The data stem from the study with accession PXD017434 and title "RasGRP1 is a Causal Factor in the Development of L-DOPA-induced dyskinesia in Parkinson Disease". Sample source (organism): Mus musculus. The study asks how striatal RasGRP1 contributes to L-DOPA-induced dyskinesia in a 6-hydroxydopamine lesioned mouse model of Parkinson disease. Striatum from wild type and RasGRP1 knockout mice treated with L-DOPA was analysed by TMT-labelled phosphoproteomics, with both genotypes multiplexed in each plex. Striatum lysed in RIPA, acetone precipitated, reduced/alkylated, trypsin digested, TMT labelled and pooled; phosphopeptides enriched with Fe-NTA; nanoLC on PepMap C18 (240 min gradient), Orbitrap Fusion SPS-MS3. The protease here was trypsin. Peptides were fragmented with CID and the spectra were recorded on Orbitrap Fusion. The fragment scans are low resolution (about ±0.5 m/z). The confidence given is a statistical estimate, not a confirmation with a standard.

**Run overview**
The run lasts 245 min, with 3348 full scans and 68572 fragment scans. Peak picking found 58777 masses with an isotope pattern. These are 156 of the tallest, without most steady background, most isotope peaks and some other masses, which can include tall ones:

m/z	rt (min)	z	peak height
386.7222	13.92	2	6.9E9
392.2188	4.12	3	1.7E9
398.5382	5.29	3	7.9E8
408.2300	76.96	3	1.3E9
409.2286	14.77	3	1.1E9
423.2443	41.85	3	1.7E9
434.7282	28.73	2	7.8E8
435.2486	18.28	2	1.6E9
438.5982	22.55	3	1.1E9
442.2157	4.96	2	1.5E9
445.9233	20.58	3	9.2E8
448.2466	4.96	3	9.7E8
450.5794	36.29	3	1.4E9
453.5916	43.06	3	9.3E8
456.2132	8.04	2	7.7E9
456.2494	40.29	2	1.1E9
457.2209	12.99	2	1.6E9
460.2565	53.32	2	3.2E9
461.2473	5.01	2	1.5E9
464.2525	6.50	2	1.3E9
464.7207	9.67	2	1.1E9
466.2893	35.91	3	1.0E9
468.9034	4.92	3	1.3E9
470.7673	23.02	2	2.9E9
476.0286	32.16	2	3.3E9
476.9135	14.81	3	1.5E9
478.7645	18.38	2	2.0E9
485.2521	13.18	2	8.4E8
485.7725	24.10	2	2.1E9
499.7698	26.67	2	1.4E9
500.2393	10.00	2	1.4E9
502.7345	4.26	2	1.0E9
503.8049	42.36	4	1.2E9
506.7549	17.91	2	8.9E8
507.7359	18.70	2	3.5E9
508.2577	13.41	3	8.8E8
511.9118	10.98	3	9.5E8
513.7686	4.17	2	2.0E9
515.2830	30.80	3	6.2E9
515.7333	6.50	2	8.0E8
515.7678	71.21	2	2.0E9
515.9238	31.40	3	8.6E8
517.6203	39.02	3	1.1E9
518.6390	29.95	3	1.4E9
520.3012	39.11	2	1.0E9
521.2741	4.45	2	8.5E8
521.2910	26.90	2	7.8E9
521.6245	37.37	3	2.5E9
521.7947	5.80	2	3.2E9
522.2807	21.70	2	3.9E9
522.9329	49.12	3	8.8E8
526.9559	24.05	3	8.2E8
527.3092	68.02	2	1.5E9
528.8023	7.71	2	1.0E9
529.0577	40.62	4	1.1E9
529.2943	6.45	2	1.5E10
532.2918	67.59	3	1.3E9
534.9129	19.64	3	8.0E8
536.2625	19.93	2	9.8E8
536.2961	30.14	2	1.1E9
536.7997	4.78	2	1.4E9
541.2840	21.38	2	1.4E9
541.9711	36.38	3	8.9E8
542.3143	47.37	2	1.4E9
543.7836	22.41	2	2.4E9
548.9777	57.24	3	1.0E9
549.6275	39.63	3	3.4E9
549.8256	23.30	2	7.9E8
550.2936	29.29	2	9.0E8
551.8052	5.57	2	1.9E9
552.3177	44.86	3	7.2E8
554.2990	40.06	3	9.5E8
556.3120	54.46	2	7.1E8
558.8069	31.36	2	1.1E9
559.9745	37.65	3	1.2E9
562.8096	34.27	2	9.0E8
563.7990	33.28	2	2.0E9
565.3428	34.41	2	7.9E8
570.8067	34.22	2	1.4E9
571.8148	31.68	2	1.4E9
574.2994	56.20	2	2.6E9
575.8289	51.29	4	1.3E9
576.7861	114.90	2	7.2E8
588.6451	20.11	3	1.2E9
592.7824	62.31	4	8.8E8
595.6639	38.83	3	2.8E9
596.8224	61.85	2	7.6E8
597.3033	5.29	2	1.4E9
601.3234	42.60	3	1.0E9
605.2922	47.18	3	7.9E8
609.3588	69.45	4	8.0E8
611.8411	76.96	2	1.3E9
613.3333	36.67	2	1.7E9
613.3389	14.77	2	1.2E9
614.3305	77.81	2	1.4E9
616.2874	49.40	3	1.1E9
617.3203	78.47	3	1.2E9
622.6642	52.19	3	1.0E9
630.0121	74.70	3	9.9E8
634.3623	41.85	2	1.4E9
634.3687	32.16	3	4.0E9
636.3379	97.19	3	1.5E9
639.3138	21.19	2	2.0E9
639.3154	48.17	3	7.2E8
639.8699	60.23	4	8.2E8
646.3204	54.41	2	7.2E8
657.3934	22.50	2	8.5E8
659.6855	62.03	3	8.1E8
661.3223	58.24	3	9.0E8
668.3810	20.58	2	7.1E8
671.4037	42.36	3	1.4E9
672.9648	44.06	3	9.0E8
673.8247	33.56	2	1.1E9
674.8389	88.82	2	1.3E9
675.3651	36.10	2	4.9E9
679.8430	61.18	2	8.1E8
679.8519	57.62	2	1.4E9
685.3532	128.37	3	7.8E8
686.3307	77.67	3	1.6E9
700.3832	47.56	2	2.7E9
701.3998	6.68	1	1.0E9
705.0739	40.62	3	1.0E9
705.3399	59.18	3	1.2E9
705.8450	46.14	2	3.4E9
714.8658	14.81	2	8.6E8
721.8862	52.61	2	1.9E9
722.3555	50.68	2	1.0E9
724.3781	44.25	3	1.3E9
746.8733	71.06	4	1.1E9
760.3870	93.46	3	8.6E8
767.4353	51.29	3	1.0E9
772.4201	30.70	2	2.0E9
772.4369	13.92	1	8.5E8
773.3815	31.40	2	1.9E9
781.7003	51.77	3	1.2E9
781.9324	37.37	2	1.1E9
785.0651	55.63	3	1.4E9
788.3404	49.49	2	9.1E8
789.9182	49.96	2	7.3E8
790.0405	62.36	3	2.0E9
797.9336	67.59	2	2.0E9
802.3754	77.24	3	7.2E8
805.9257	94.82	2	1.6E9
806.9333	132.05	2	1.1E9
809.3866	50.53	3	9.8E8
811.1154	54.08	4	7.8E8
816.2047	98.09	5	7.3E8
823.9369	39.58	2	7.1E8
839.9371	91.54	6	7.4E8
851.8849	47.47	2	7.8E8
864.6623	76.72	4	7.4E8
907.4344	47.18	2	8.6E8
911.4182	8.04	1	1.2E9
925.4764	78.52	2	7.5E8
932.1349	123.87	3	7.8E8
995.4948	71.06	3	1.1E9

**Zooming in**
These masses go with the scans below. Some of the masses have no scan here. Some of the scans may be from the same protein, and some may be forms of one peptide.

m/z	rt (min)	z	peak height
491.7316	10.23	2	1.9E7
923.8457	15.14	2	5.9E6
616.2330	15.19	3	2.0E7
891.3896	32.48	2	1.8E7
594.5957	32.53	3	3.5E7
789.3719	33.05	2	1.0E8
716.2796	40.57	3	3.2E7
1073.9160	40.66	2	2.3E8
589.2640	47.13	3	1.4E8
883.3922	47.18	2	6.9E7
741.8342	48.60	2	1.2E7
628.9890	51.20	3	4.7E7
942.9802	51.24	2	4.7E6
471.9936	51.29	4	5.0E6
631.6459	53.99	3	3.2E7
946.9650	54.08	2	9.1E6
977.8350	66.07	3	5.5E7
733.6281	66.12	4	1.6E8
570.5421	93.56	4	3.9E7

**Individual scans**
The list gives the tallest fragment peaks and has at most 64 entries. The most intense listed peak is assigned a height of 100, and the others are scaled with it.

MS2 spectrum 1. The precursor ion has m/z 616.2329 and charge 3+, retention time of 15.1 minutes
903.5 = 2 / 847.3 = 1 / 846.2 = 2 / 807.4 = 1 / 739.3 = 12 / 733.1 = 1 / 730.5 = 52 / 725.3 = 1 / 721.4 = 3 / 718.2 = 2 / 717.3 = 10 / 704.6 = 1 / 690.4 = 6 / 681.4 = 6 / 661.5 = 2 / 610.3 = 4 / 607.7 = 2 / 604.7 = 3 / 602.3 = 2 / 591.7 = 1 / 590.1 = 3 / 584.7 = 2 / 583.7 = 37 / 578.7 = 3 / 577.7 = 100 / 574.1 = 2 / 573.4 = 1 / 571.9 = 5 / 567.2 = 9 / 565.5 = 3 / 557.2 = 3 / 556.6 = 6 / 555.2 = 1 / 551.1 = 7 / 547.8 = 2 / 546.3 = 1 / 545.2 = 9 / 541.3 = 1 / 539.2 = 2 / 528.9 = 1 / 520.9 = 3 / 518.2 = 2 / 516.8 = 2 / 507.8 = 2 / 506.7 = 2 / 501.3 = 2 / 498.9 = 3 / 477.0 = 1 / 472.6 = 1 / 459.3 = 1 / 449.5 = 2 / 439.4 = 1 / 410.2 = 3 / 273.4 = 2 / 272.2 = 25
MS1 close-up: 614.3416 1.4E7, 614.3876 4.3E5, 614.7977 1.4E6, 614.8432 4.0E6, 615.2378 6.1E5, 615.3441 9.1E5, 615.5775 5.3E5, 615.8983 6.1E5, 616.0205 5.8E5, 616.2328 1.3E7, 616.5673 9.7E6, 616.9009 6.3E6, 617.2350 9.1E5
Ion assignments: 272.2 -> y(2), 717.3 -> b(4), 520.9 -> b(7)²⁺, 516.8 -> y(9)-H3PO4²⁺, 739.3 -> b(11)-H3PO4²⁺, 583.7 -> precursor-H3PO4³⁺, 718.2 -> b(4) iso1
Candidate sequences:
  (+229.16)-NEEDEGHS(+79.97)NSS(+79.97)PR	80%
  (+229.16)-NEEDEGHSNS(+79.97)S(+79.97)PR	15%
Positional isomers that this scan does not fully resolve.
Protein: Heterogeneous nuclear ribonucleoprotein D0 (Hnrnpd, Q60668)

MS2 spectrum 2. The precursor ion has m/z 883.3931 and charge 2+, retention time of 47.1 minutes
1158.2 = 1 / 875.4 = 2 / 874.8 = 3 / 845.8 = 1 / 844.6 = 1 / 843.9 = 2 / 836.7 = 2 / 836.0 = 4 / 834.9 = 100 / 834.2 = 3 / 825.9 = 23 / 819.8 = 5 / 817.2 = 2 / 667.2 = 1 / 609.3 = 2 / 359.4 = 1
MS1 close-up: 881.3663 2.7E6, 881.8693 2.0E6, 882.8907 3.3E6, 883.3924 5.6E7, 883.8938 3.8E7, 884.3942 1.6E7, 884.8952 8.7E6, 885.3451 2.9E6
Ion assignments: 609.3 -> b(3)
Candidate sequences:
  (+229.16)-EHLGPGSS(+79.97)QEMER	30%
  (+229.16)-EHLGPGS(+79.97)SQEMER	30%
  something unlisted	40%
Positional isomers that this scan does not fully resolve.
Protein: Secretogranin-2 (Scg2, Q03517), if the peptide is right

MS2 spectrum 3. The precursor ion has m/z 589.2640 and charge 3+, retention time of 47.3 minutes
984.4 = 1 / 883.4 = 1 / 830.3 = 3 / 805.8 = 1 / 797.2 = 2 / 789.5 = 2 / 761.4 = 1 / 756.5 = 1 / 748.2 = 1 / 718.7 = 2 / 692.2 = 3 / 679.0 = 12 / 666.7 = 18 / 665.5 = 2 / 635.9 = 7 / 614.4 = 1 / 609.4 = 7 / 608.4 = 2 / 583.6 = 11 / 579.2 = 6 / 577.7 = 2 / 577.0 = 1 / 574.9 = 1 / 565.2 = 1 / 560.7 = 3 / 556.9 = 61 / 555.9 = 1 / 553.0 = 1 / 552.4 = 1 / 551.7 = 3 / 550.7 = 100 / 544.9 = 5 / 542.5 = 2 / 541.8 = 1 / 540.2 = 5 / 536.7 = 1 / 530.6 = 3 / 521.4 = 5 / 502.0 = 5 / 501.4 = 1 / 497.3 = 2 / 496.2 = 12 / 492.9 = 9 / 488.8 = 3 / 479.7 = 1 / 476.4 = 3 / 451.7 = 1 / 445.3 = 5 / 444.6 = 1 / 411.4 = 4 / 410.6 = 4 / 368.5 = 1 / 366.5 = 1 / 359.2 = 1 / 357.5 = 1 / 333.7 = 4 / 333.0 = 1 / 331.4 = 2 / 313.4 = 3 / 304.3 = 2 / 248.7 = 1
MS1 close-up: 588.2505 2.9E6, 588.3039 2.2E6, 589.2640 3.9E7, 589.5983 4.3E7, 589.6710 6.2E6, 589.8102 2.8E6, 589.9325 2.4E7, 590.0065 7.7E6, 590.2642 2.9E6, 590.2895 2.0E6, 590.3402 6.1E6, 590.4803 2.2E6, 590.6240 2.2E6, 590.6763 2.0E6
Ion assignments: 692.2 -> y(5), 550.7 -> y(9)²⁺, 579.2 -> y(10)²⁺, 635.9 -> y(11)²⁺, 496.2 -> b(2), 609.4 -> b(3), 333.7 -> b(4)²⁺, 666.7 -> b(10)²⁺, 445.3 -> b(7)-H3PO4²⁺, 488.8 -> b(8)-H3PO4²⁺, 556.9 -> precursor-H3PO4³⁺, 583.6 -> precursor-H2O³⁺, 497.3 -> b(2) iso1
Candidate sequences:
  (+229.16)-EHLGPGS(+79.97)SQEMER	75%
  (+229.16)-EHLGPGSS(+79.97)QEMER	25%
Positional isomers that this scan does not fully resolve.
Protein: Secretogranin-2 (Scg2, Q03517)

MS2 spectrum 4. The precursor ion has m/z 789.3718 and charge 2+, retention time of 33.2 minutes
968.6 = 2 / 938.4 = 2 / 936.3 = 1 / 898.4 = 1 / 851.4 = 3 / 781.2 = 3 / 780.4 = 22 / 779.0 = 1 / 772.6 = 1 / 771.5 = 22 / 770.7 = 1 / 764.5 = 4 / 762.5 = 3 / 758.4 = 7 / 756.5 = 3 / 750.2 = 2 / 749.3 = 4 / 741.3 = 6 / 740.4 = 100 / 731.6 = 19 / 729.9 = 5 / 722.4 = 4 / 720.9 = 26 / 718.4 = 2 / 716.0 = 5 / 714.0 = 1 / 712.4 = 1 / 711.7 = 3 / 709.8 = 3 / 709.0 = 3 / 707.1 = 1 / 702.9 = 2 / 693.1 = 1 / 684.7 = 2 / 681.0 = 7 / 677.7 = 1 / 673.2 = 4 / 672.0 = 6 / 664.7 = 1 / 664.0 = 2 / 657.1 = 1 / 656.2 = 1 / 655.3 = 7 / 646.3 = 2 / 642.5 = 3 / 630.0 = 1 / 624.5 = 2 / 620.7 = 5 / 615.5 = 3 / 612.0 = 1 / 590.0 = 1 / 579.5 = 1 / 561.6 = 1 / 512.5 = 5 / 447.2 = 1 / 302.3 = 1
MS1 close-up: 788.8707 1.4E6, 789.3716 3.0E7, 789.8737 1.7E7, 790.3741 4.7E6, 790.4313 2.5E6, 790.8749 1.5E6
Ion assignments: 512.5 -> b(3)-H2O, 771.5 -> b(6)-H3PO4, 851.4 -> b(6)-H2O, 681.0 -> b(12)-H3PO4²⁺, 720.9 -> b(12)-H2O²⁺, 740.4 -> precursor-H3PO4²⁺, 780.4 -> precursor-H2O²⁺, 772.6 -> b(6)-H3PO4 iso1
Candidate sequences:
  (+229.16)-RGSATS(+79.97)SSNTSLT	35%
  (+229.16)-RGS(+79.97)ATSSSNTSLT	30%
  (+229.16)-RGSAT(+79.97)SSSNTSLT	25%
  (+229.16)-RGSATSS(+79.97)SNTSLT	5%
Positional isomers that this scan does not fully resolve.
Protein: Fibronectin type III and SPRY domain-containing protein 1 (Fsd1, Q7TPM6)

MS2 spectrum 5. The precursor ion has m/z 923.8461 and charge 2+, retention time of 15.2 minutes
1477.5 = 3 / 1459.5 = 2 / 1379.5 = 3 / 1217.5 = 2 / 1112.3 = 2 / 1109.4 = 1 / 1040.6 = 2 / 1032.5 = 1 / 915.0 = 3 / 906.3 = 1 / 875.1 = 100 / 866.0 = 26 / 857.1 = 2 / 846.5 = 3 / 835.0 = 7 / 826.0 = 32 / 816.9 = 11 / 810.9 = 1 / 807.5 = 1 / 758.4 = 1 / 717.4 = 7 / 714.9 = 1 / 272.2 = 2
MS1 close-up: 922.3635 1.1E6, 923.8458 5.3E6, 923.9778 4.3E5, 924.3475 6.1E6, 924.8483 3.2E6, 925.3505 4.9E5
Ion assignments: 272.2 -> y(2), 717.4 -> b(4), 1032.5 -> y(9)-H3PO4, 1112.3 -> y(9)-H2O, 1109.4 -> b(8)-H3PO4, 1477.5 -> b(11)-H3PO4, 875.1 -> precursor-H3PO4²⁺, 915.0 -> precursor-H2O²⁺
Candidate sequences:
  (+229.16)-NEEDEGHS(+79.97)NSS(+79.97)PR	55%
  (+229.16)-NEEDEGHSNS(+79.97)S(+79.97)PR	25%
  (+229.16)-NEEDEGHS(+79.97)NS(+79.97)SPR	10%
Positional isomers that this scan does not fully resolve.
Protein: Heterogeneous nuclear ribonucleoprotein D0 (Hnrnpd, Q60668)

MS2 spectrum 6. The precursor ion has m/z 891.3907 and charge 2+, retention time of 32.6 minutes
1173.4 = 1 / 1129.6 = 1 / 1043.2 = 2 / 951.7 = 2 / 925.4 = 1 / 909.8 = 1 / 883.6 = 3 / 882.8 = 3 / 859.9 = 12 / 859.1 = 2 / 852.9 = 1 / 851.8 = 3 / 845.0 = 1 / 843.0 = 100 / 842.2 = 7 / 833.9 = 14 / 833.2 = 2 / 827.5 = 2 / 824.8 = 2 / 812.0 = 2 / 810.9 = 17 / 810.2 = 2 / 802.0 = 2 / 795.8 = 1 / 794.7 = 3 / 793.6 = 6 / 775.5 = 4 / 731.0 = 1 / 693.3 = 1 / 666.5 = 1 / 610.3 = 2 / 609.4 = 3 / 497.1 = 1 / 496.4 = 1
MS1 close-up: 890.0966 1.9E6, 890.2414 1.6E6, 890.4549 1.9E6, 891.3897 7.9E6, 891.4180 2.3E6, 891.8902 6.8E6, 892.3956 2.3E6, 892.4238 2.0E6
Ion assignments: 609.4 -> b(3)
Candidate sequences:
  (+229.16)-EHLGPGSS(+79.97)QEM(+15.99)ER	45%
  (+229.16)-EHLGPGS(+79.97)SQEM(+15.99)ER	45%
Positional isomers that this scan does not fully resolve.
Protein: Secretogranin-2 (Scg2, Q03517)

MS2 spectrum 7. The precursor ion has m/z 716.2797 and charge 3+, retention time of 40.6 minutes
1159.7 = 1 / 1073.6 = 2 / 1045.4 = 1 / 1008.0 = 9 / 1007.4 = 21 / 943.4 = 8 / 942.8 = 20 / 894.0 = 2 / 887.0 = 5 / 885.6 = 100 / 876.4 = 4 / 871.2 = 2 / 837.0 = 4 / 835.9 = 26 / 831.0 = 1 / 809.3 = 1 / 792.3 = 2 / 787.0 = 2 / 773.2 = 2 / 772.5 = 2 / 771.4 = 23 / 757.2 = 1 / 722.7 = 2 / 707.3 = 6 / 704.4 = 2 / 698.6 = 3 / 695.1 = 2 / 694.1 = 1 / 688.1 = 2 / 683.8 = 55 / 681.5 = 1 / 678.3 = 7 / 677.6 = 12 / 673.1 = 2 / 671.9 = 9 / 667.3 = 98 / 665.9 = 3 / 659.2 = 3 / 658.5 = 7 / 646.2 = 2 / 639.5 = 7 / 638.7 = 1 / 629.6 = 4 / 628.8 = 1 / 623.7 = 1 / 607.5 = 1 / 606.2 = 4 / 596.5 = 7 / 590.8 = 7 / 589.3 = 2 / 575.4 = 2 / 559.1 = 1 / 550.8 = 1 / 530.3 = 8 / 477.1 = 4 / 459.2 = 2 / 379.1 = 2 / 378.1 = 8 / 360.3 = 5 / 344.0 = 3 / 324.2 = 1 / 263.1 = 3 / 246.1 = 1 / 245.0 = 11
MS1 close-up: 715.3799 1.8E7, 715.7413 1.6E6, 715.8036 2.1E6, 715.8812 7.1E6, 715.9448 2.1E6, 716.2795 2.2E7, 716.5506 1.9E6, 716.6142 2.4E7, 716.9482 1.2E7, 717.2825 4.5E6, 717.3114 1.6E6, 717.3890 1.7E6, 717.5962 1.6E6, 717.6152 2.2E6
Ion assignments: 263.1 -> y(2), 378.1 -> y(3), 477.1 -> y(4), 606.2 -> y(5), 792.3 -> y(7), 530.3 -> b(10)²⁺, 678.3 -> b(12)²⁺, 771.4 -> b(14)²⁺, 835.9 -> b(15)²⁺, 885.6 -> b(16)²⁺, 942.8 -> b(17)²⁺, 1007.4 -> b(18)²⁺, 245.0 -> y(2)-H2O, 629.6 -> b(12)-H3PO4²⁺, 787.0 -> b(15)-H3PO4²⁺, 876.4 -> b(16)-H2O²⁺, 683.8 -> precursor-H3PO4³⁺, 379.1 -> y(3) iso1
Candidate sequences:
  (+229.16)-RGGGSGGGDES(+79.97)EGEEVDED	90%
Protein: Transcriptional regulator protein Pur-beta (Purb, O35295)

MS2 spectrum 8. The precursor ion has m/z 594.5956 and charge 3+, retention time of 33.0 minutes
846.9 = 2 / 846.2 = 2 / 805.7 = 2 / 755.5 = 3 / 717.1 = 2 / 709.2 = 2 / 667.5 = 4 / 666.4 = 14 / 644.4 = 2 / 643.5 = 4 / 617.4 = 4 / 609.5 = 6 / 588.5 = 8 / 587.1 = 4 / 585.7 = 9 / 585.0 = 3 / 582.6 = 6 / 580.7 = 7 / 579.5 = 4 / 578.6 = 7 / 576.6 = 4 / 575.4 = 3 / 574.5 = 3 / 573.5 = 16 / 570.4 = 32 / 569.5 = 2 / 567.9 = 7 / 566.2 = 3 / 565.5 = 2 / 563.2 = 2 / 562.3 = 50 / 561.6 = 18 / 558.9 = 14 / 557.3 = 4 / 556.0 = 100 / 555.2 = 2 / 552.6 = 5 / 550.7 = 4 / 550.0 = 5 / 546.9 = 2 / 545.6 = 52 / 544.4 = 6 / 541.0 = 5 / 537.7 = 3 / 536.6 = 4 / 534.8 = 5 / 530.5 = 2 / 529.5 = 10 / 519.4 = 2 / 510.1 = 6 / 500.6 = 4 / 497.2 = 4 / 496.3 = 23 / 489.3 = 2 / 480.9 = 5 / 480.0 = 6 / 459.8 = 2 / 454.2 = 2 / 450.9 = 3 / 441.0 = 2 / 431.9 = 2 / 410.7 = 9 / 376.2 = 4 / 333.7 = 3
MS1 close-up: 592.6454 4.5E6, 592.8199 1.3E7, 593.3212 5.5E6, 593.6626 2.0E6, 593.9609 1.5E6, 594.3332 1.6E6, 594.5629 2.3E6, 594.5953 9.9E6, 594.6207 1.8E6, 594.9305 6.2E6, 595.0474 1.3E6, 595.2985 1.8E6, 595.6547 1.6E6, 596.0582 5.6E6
Ion assignments: 558.9 -> y(9)²⁺, 496.3 -> b(2), 609.5 -> b(3), 410.7 -> b(6)²⁺, 617.4 -> b(10)-H3PO4²⁺, 755.5 -> b(12)-H3PO4²⁺, 666.4 -> b(4) or b(10)²⁺, 562.3 -> precursor-H3PO4³⁺, 497.2 -> b(2) iso1
Candidate sequences:
  (+229.16)-EHLGPGSS(+79.97)QEM(+15.99)ER	75%
  (+229.16)-EHLGPGS(+79.97)SQEM(+15.99)ER	20%
Positional isomers that this scan does not fully resolve.
Protein: Secretogranin-2 (Scg2, Q03517)

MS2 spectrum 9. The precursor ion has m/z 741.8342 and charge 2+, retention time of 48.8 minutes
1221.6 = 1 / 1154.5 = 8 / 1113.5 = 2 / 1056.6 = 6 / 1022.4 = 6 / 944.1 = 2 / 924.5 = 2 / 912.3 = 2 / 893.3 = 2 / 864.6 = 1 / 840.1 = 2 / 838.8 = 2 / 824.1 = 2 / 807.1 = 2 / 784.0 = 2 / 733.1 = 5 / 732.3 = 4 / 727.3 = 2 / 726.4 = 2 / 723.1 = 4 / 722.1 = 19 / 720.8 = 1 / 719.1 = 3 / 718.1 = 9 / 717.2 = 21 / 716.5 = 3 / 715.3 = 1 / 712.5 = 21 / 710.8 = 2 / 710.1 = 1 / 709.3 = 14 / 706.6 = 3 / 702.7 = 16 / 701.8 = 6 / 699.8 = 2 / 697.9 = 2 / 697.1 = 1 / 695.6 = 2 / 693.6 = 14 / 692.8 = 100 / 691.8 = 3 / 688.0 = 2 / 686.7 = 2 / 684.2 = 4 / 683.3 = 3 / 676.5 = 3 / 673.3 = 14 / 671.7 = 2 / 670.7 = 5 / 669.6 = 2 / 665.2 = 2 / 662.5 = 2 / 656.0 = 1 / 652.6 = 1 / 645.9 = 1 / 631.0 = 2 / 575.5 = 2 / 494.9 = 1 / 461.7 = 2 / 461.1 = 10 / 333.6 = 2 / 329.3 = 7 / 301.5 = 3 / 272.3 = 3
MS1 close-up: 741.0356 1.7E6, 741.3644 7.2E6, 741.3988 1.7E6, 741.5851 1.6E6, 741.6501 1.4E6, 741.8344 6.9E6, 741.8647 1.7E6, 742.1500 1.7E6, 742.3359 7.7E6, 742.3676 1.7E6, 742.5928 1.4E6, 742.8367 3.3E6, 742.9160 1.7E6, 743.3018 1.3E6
Ion assignments: 461.1 -> y(5), 673.3 -> y(7), 1154.5 -> y(11), 329.3 -> b(1), 1022.4 -> b(7), 1056.6 -> y(11)-H3PO4, 712.5 -> b(5)-H3PO4, 924.5 -> b(7)-H3PO4, 692.8 -> precursor-H3PO4²⁺
Candidate sequences:
  (+229.16)-VPC(+57.02)GS(+79.97)PDGAASR	99%
Protein: Dapper homolog 3 (Dact3, Q0PHV7)

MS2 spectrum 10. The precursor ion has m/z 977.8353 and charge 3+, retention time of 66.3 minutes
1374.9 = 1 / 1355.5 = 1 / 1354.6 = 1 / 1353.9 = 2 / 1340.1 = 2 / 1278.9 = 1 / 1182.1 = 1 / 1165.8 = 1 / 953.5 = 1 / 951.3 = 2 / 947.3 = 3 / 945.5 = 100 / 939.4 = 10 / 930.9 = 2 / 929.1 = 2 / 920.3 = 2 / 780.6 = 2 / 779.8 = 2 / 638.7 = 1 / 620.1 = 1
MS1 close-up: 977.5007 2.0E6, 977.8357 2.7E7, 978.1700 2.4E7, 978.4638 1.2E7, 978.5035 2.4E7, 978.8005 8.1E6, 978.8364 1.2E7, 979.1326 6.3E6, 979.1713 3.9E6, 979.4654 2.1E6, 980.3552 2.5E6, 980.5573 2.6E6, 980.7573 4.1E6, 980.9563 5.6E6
Ion assignments: 779.8 -> b(11)²⁺, 945.5 -> precursor-H3PO4³⁺
Candidate sequences:
  (+229.16)-IETQTQEEVRDS(+79.97)K(+229.16)ENTEK(+229.16)	30%
  (+229.16)-IETQTQEEVRDSK(+229.16)ENT(+79.97)EK(+229.16)	25%
  something unlisted	45%
Positional isomers that this scan does not fully resolve.
Protein: Secretogranin-2 (Scg2, Q03517), if the peptide is right

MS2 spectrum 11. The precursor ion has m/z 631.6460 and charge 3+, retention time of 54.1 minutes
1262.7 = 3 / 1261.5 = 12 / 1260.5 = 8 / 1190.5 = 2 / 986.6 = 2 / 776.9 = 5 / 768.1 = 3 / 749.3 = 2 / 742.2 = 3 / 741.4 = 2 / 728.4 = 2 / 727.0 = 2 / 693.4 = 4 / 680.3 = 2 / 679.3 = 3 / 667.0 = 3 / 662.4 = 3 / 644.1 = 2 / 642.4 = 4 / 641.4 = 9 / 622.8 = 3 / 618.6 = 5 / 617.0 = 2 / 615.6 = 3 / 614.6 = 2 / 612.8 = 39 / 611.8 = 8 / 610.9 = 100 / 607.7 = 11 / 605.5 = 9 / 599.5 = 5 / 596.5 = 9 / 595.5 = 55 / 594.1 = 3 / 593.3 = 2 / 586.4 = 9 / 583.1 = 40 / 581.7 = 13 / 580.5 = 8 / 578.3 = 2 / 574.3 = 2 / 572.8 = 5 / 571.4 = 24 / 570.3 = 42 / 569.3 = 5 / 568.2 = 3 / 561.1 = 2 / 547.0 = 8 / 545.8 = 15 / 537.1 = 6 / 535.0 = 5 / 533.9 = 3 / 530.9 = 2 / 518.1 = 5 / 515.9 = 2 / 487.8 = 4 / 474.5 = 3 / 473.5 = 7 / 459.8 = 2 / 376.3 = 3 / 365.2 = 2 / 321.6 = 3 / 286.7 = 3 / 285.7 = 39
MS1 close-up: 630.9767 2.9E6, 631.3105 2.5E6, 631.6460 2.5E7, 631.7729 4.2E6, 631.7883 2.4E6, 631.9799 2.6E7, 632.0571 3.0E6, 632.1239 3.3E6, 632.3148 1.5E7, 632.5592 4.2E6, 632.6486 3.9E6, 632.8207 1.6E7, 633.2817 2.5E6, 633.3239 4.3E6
Ion assignments: 1190.5 -> y(12), 1261.5 -> y(13), 667.0 -> y(14)²⁺, 545.8 -> b(10)²⁺, 595.5 -> b(11)²⁺, 586.4 -> y(5)-NH3 or b(11)-H2O²⁺, 1262.7 -> y(13) iso1
Candidate sequences:
  (+229.16)-MAEAASGAGDVTLEGER	85%
  something unlisted	15%
Protein: Anoctamin-8 (Ano8, Q6PB70)

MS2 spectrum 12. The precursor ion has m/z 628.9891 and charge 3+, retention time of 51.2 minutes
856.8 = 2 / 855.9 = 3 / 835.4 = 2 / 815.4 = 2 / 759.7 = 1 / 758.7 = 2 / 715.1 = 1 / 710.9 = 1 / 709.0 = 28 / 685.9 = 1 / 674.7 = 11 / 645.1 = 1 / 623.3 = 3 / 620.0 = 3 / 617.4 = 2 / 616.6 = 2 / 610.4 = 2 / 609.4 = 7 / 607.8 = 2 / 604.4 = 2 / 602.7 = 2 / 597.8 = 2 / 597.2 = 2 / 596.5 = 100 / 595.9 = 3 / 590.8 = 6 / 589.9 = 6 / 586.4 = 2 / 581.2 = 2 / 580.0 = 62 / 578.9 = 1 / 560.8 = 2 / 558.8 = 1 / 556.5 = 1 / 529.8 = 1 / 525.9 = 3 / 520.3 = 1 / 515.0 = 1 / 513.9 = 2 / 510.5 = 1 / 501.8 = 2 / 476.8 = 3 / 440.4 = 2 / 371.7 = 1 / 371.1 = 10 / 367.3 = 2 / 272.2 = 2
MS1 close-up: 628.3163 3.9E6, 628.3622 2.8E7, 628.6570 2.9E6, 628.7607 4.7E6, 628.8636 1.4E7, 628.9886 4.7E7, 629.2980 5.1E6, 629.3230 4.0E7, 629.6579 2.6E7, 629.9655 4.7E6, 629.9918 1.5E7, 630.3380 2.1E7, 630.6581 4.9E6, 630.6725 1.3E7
Ion assignments: 371.1 -> y(3), 525.9 -> y(9)²⁺, 609.4 -> b(3), 674.7 -> b(10)²⁺, 855.9 -> b(13)²⁺, 440.4 -> y(4)-H3PO4, 476.8 -> y(9)-H3PO4²⁺, 589.9 -> y(11)-H3PO4²⁺, 709.0 -> b(11)-H3PO4²⁺, 596.5 -> precursor-H3PO4³⁺, 610.4 -> b(3) iso1
Candidate sequences:
  (+229.16)-HIEPELAGRDS(+79.97)PVR	99%
Protein: Vacuolar fusion protein CCZ1 homolog (Ccz1, Q8C1Y8)

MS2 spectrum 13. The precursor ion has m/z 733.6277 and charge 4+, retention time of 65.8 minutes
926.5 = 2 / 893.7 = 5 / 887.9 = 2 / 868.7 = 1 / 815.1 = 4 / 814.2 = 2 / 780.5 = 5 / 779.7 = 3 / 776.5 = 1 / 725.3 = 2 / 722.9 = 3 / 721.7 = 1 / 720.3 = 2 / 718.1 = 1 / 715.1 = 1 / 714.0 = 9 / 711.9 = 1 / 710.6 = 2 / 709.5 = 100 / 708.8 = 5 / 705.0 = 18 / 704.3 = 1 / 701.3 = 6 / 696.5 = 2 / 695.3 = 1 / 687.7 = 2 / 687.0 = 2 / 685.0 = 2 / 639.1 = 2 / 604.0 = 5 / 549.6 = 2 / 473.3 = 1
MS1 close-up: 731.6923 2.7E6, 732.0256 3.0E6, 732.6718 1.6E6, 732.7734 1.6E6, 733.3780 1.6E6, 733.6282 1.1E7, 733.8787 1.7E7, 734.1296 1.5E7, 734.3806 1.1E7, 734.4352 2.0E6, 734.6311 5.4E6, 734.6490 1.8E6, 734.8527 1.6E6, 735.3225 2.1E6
Ion assignments: 720.3 -> y(4), 604.0 -> y(6)²⁺, 701.3 -> b(4), 709.5 -> precursor-H3PO4⁴⁺
Candidate sequences:
  (+229.16)-IETQTQEEVRDS(+79.97)K(+229.16)ENTEK(+229.16)	75%
  (+229.16)-IETQT(+79.97)QEEVRDSK(+229.16)ENTEK(+229.16)	10%
  (+229.16)-IETQTQEEVRDSK(+229.16)ENT(+79.97)EK(+229.16)	5%
Positional isomers that this scan does not fully resolve.
Protein: Secretogranin-2 (Scg2, Q03517)

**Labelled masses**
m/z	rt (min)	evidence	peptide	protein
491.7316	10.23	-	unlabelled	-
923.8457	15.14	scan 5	(+229.16)-NEEDEGHS(+79.97)NSS(+79.97)PR (site uncertain)	Hnrnpd
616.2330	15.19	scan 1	(+229.16)-NEEDEGHS(+79.97)NSS(+79.97)PR (site uncertain)	Hnrnpd
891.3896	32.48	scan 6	(+229.16)-EHLGPGSS(+79.97)QEM(+15.99)ER (site uncertain)	Scg2
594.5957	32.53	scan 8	(+229.16)-EHLGPGSS(+79.97)QEM(+15.99)ER (site uncertain)	Scg2
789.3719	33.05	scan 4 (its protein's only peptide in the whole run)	(+229.16)-RGSATS(+79.97)SSNTSLT (site uncertain)	Fsd1 (rests on one peptide)
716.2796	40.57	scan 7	(+229.16)-RGGGSGGGDES(+79.97)EGEEVDED	Purb
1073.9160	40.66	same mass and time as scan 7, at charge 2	(+229.16)-RGGGSGGGDES(+79.97)EGEEVDED	Purb
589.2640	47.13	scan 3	(+229.16)-EHLGPGS(+79.97)SQEMER (site uncertain)	Scg2
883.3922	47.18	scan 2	(+229.16)-EHLGPGSS(+79.97)QEMER (only a guess)	Scg2, if the peptide is right
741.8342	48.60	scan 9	(+229.16)-VPC(+57.02)GS(+79.97)PDGAASR	Dact3
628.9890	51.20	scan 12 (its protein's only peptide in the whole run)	(+229.16)-HIEPELAGRDS(+79.97)PVR	Ccz1 (rests on one peptide)
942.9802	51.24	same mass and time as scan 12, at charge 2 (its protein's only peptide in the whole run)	(+229.16)-HIEPELAGRDS(+79.97)PVR	Ccz1 (rests on one peptide)
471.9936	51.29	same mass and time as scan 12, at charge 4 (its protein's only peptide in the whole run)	(+229.16)-HIEPELAGRDS(+79.97)PVR	Ccz1 (rests on one peptide)
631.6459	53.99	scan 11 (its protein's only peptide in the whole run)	(+229.16)-MAEAASGAGDVTLEGER	Ano8 (rests on one peptide)
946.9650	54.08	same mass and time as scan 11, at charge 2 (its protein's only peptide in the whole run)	(+229.16)-MAEAASGAGDVTLEGER	Ano8 (rests on one peptide)
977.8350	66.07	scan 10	(+229.16)-IETQTQEEVRDS(+79.97)K(+229.16)ENTEK(+229.16) (only a guess)	Scg2, if the peptide is right
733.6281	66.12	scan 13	(+229.16)-IETQTQEEVRDS(+79.97)K(+229.16)ENTEK(+229.16) (site uncertain)	Scg2
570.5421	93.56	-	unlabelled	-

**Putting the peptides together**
- Scans 3, 6, 8 and 13: 2 peptides of Secretogranin-2 (Scg2, Q03517). These scans cover residues 259-276 and 549-561 of its 617 residues. Scans 2 and 10 may belong here too.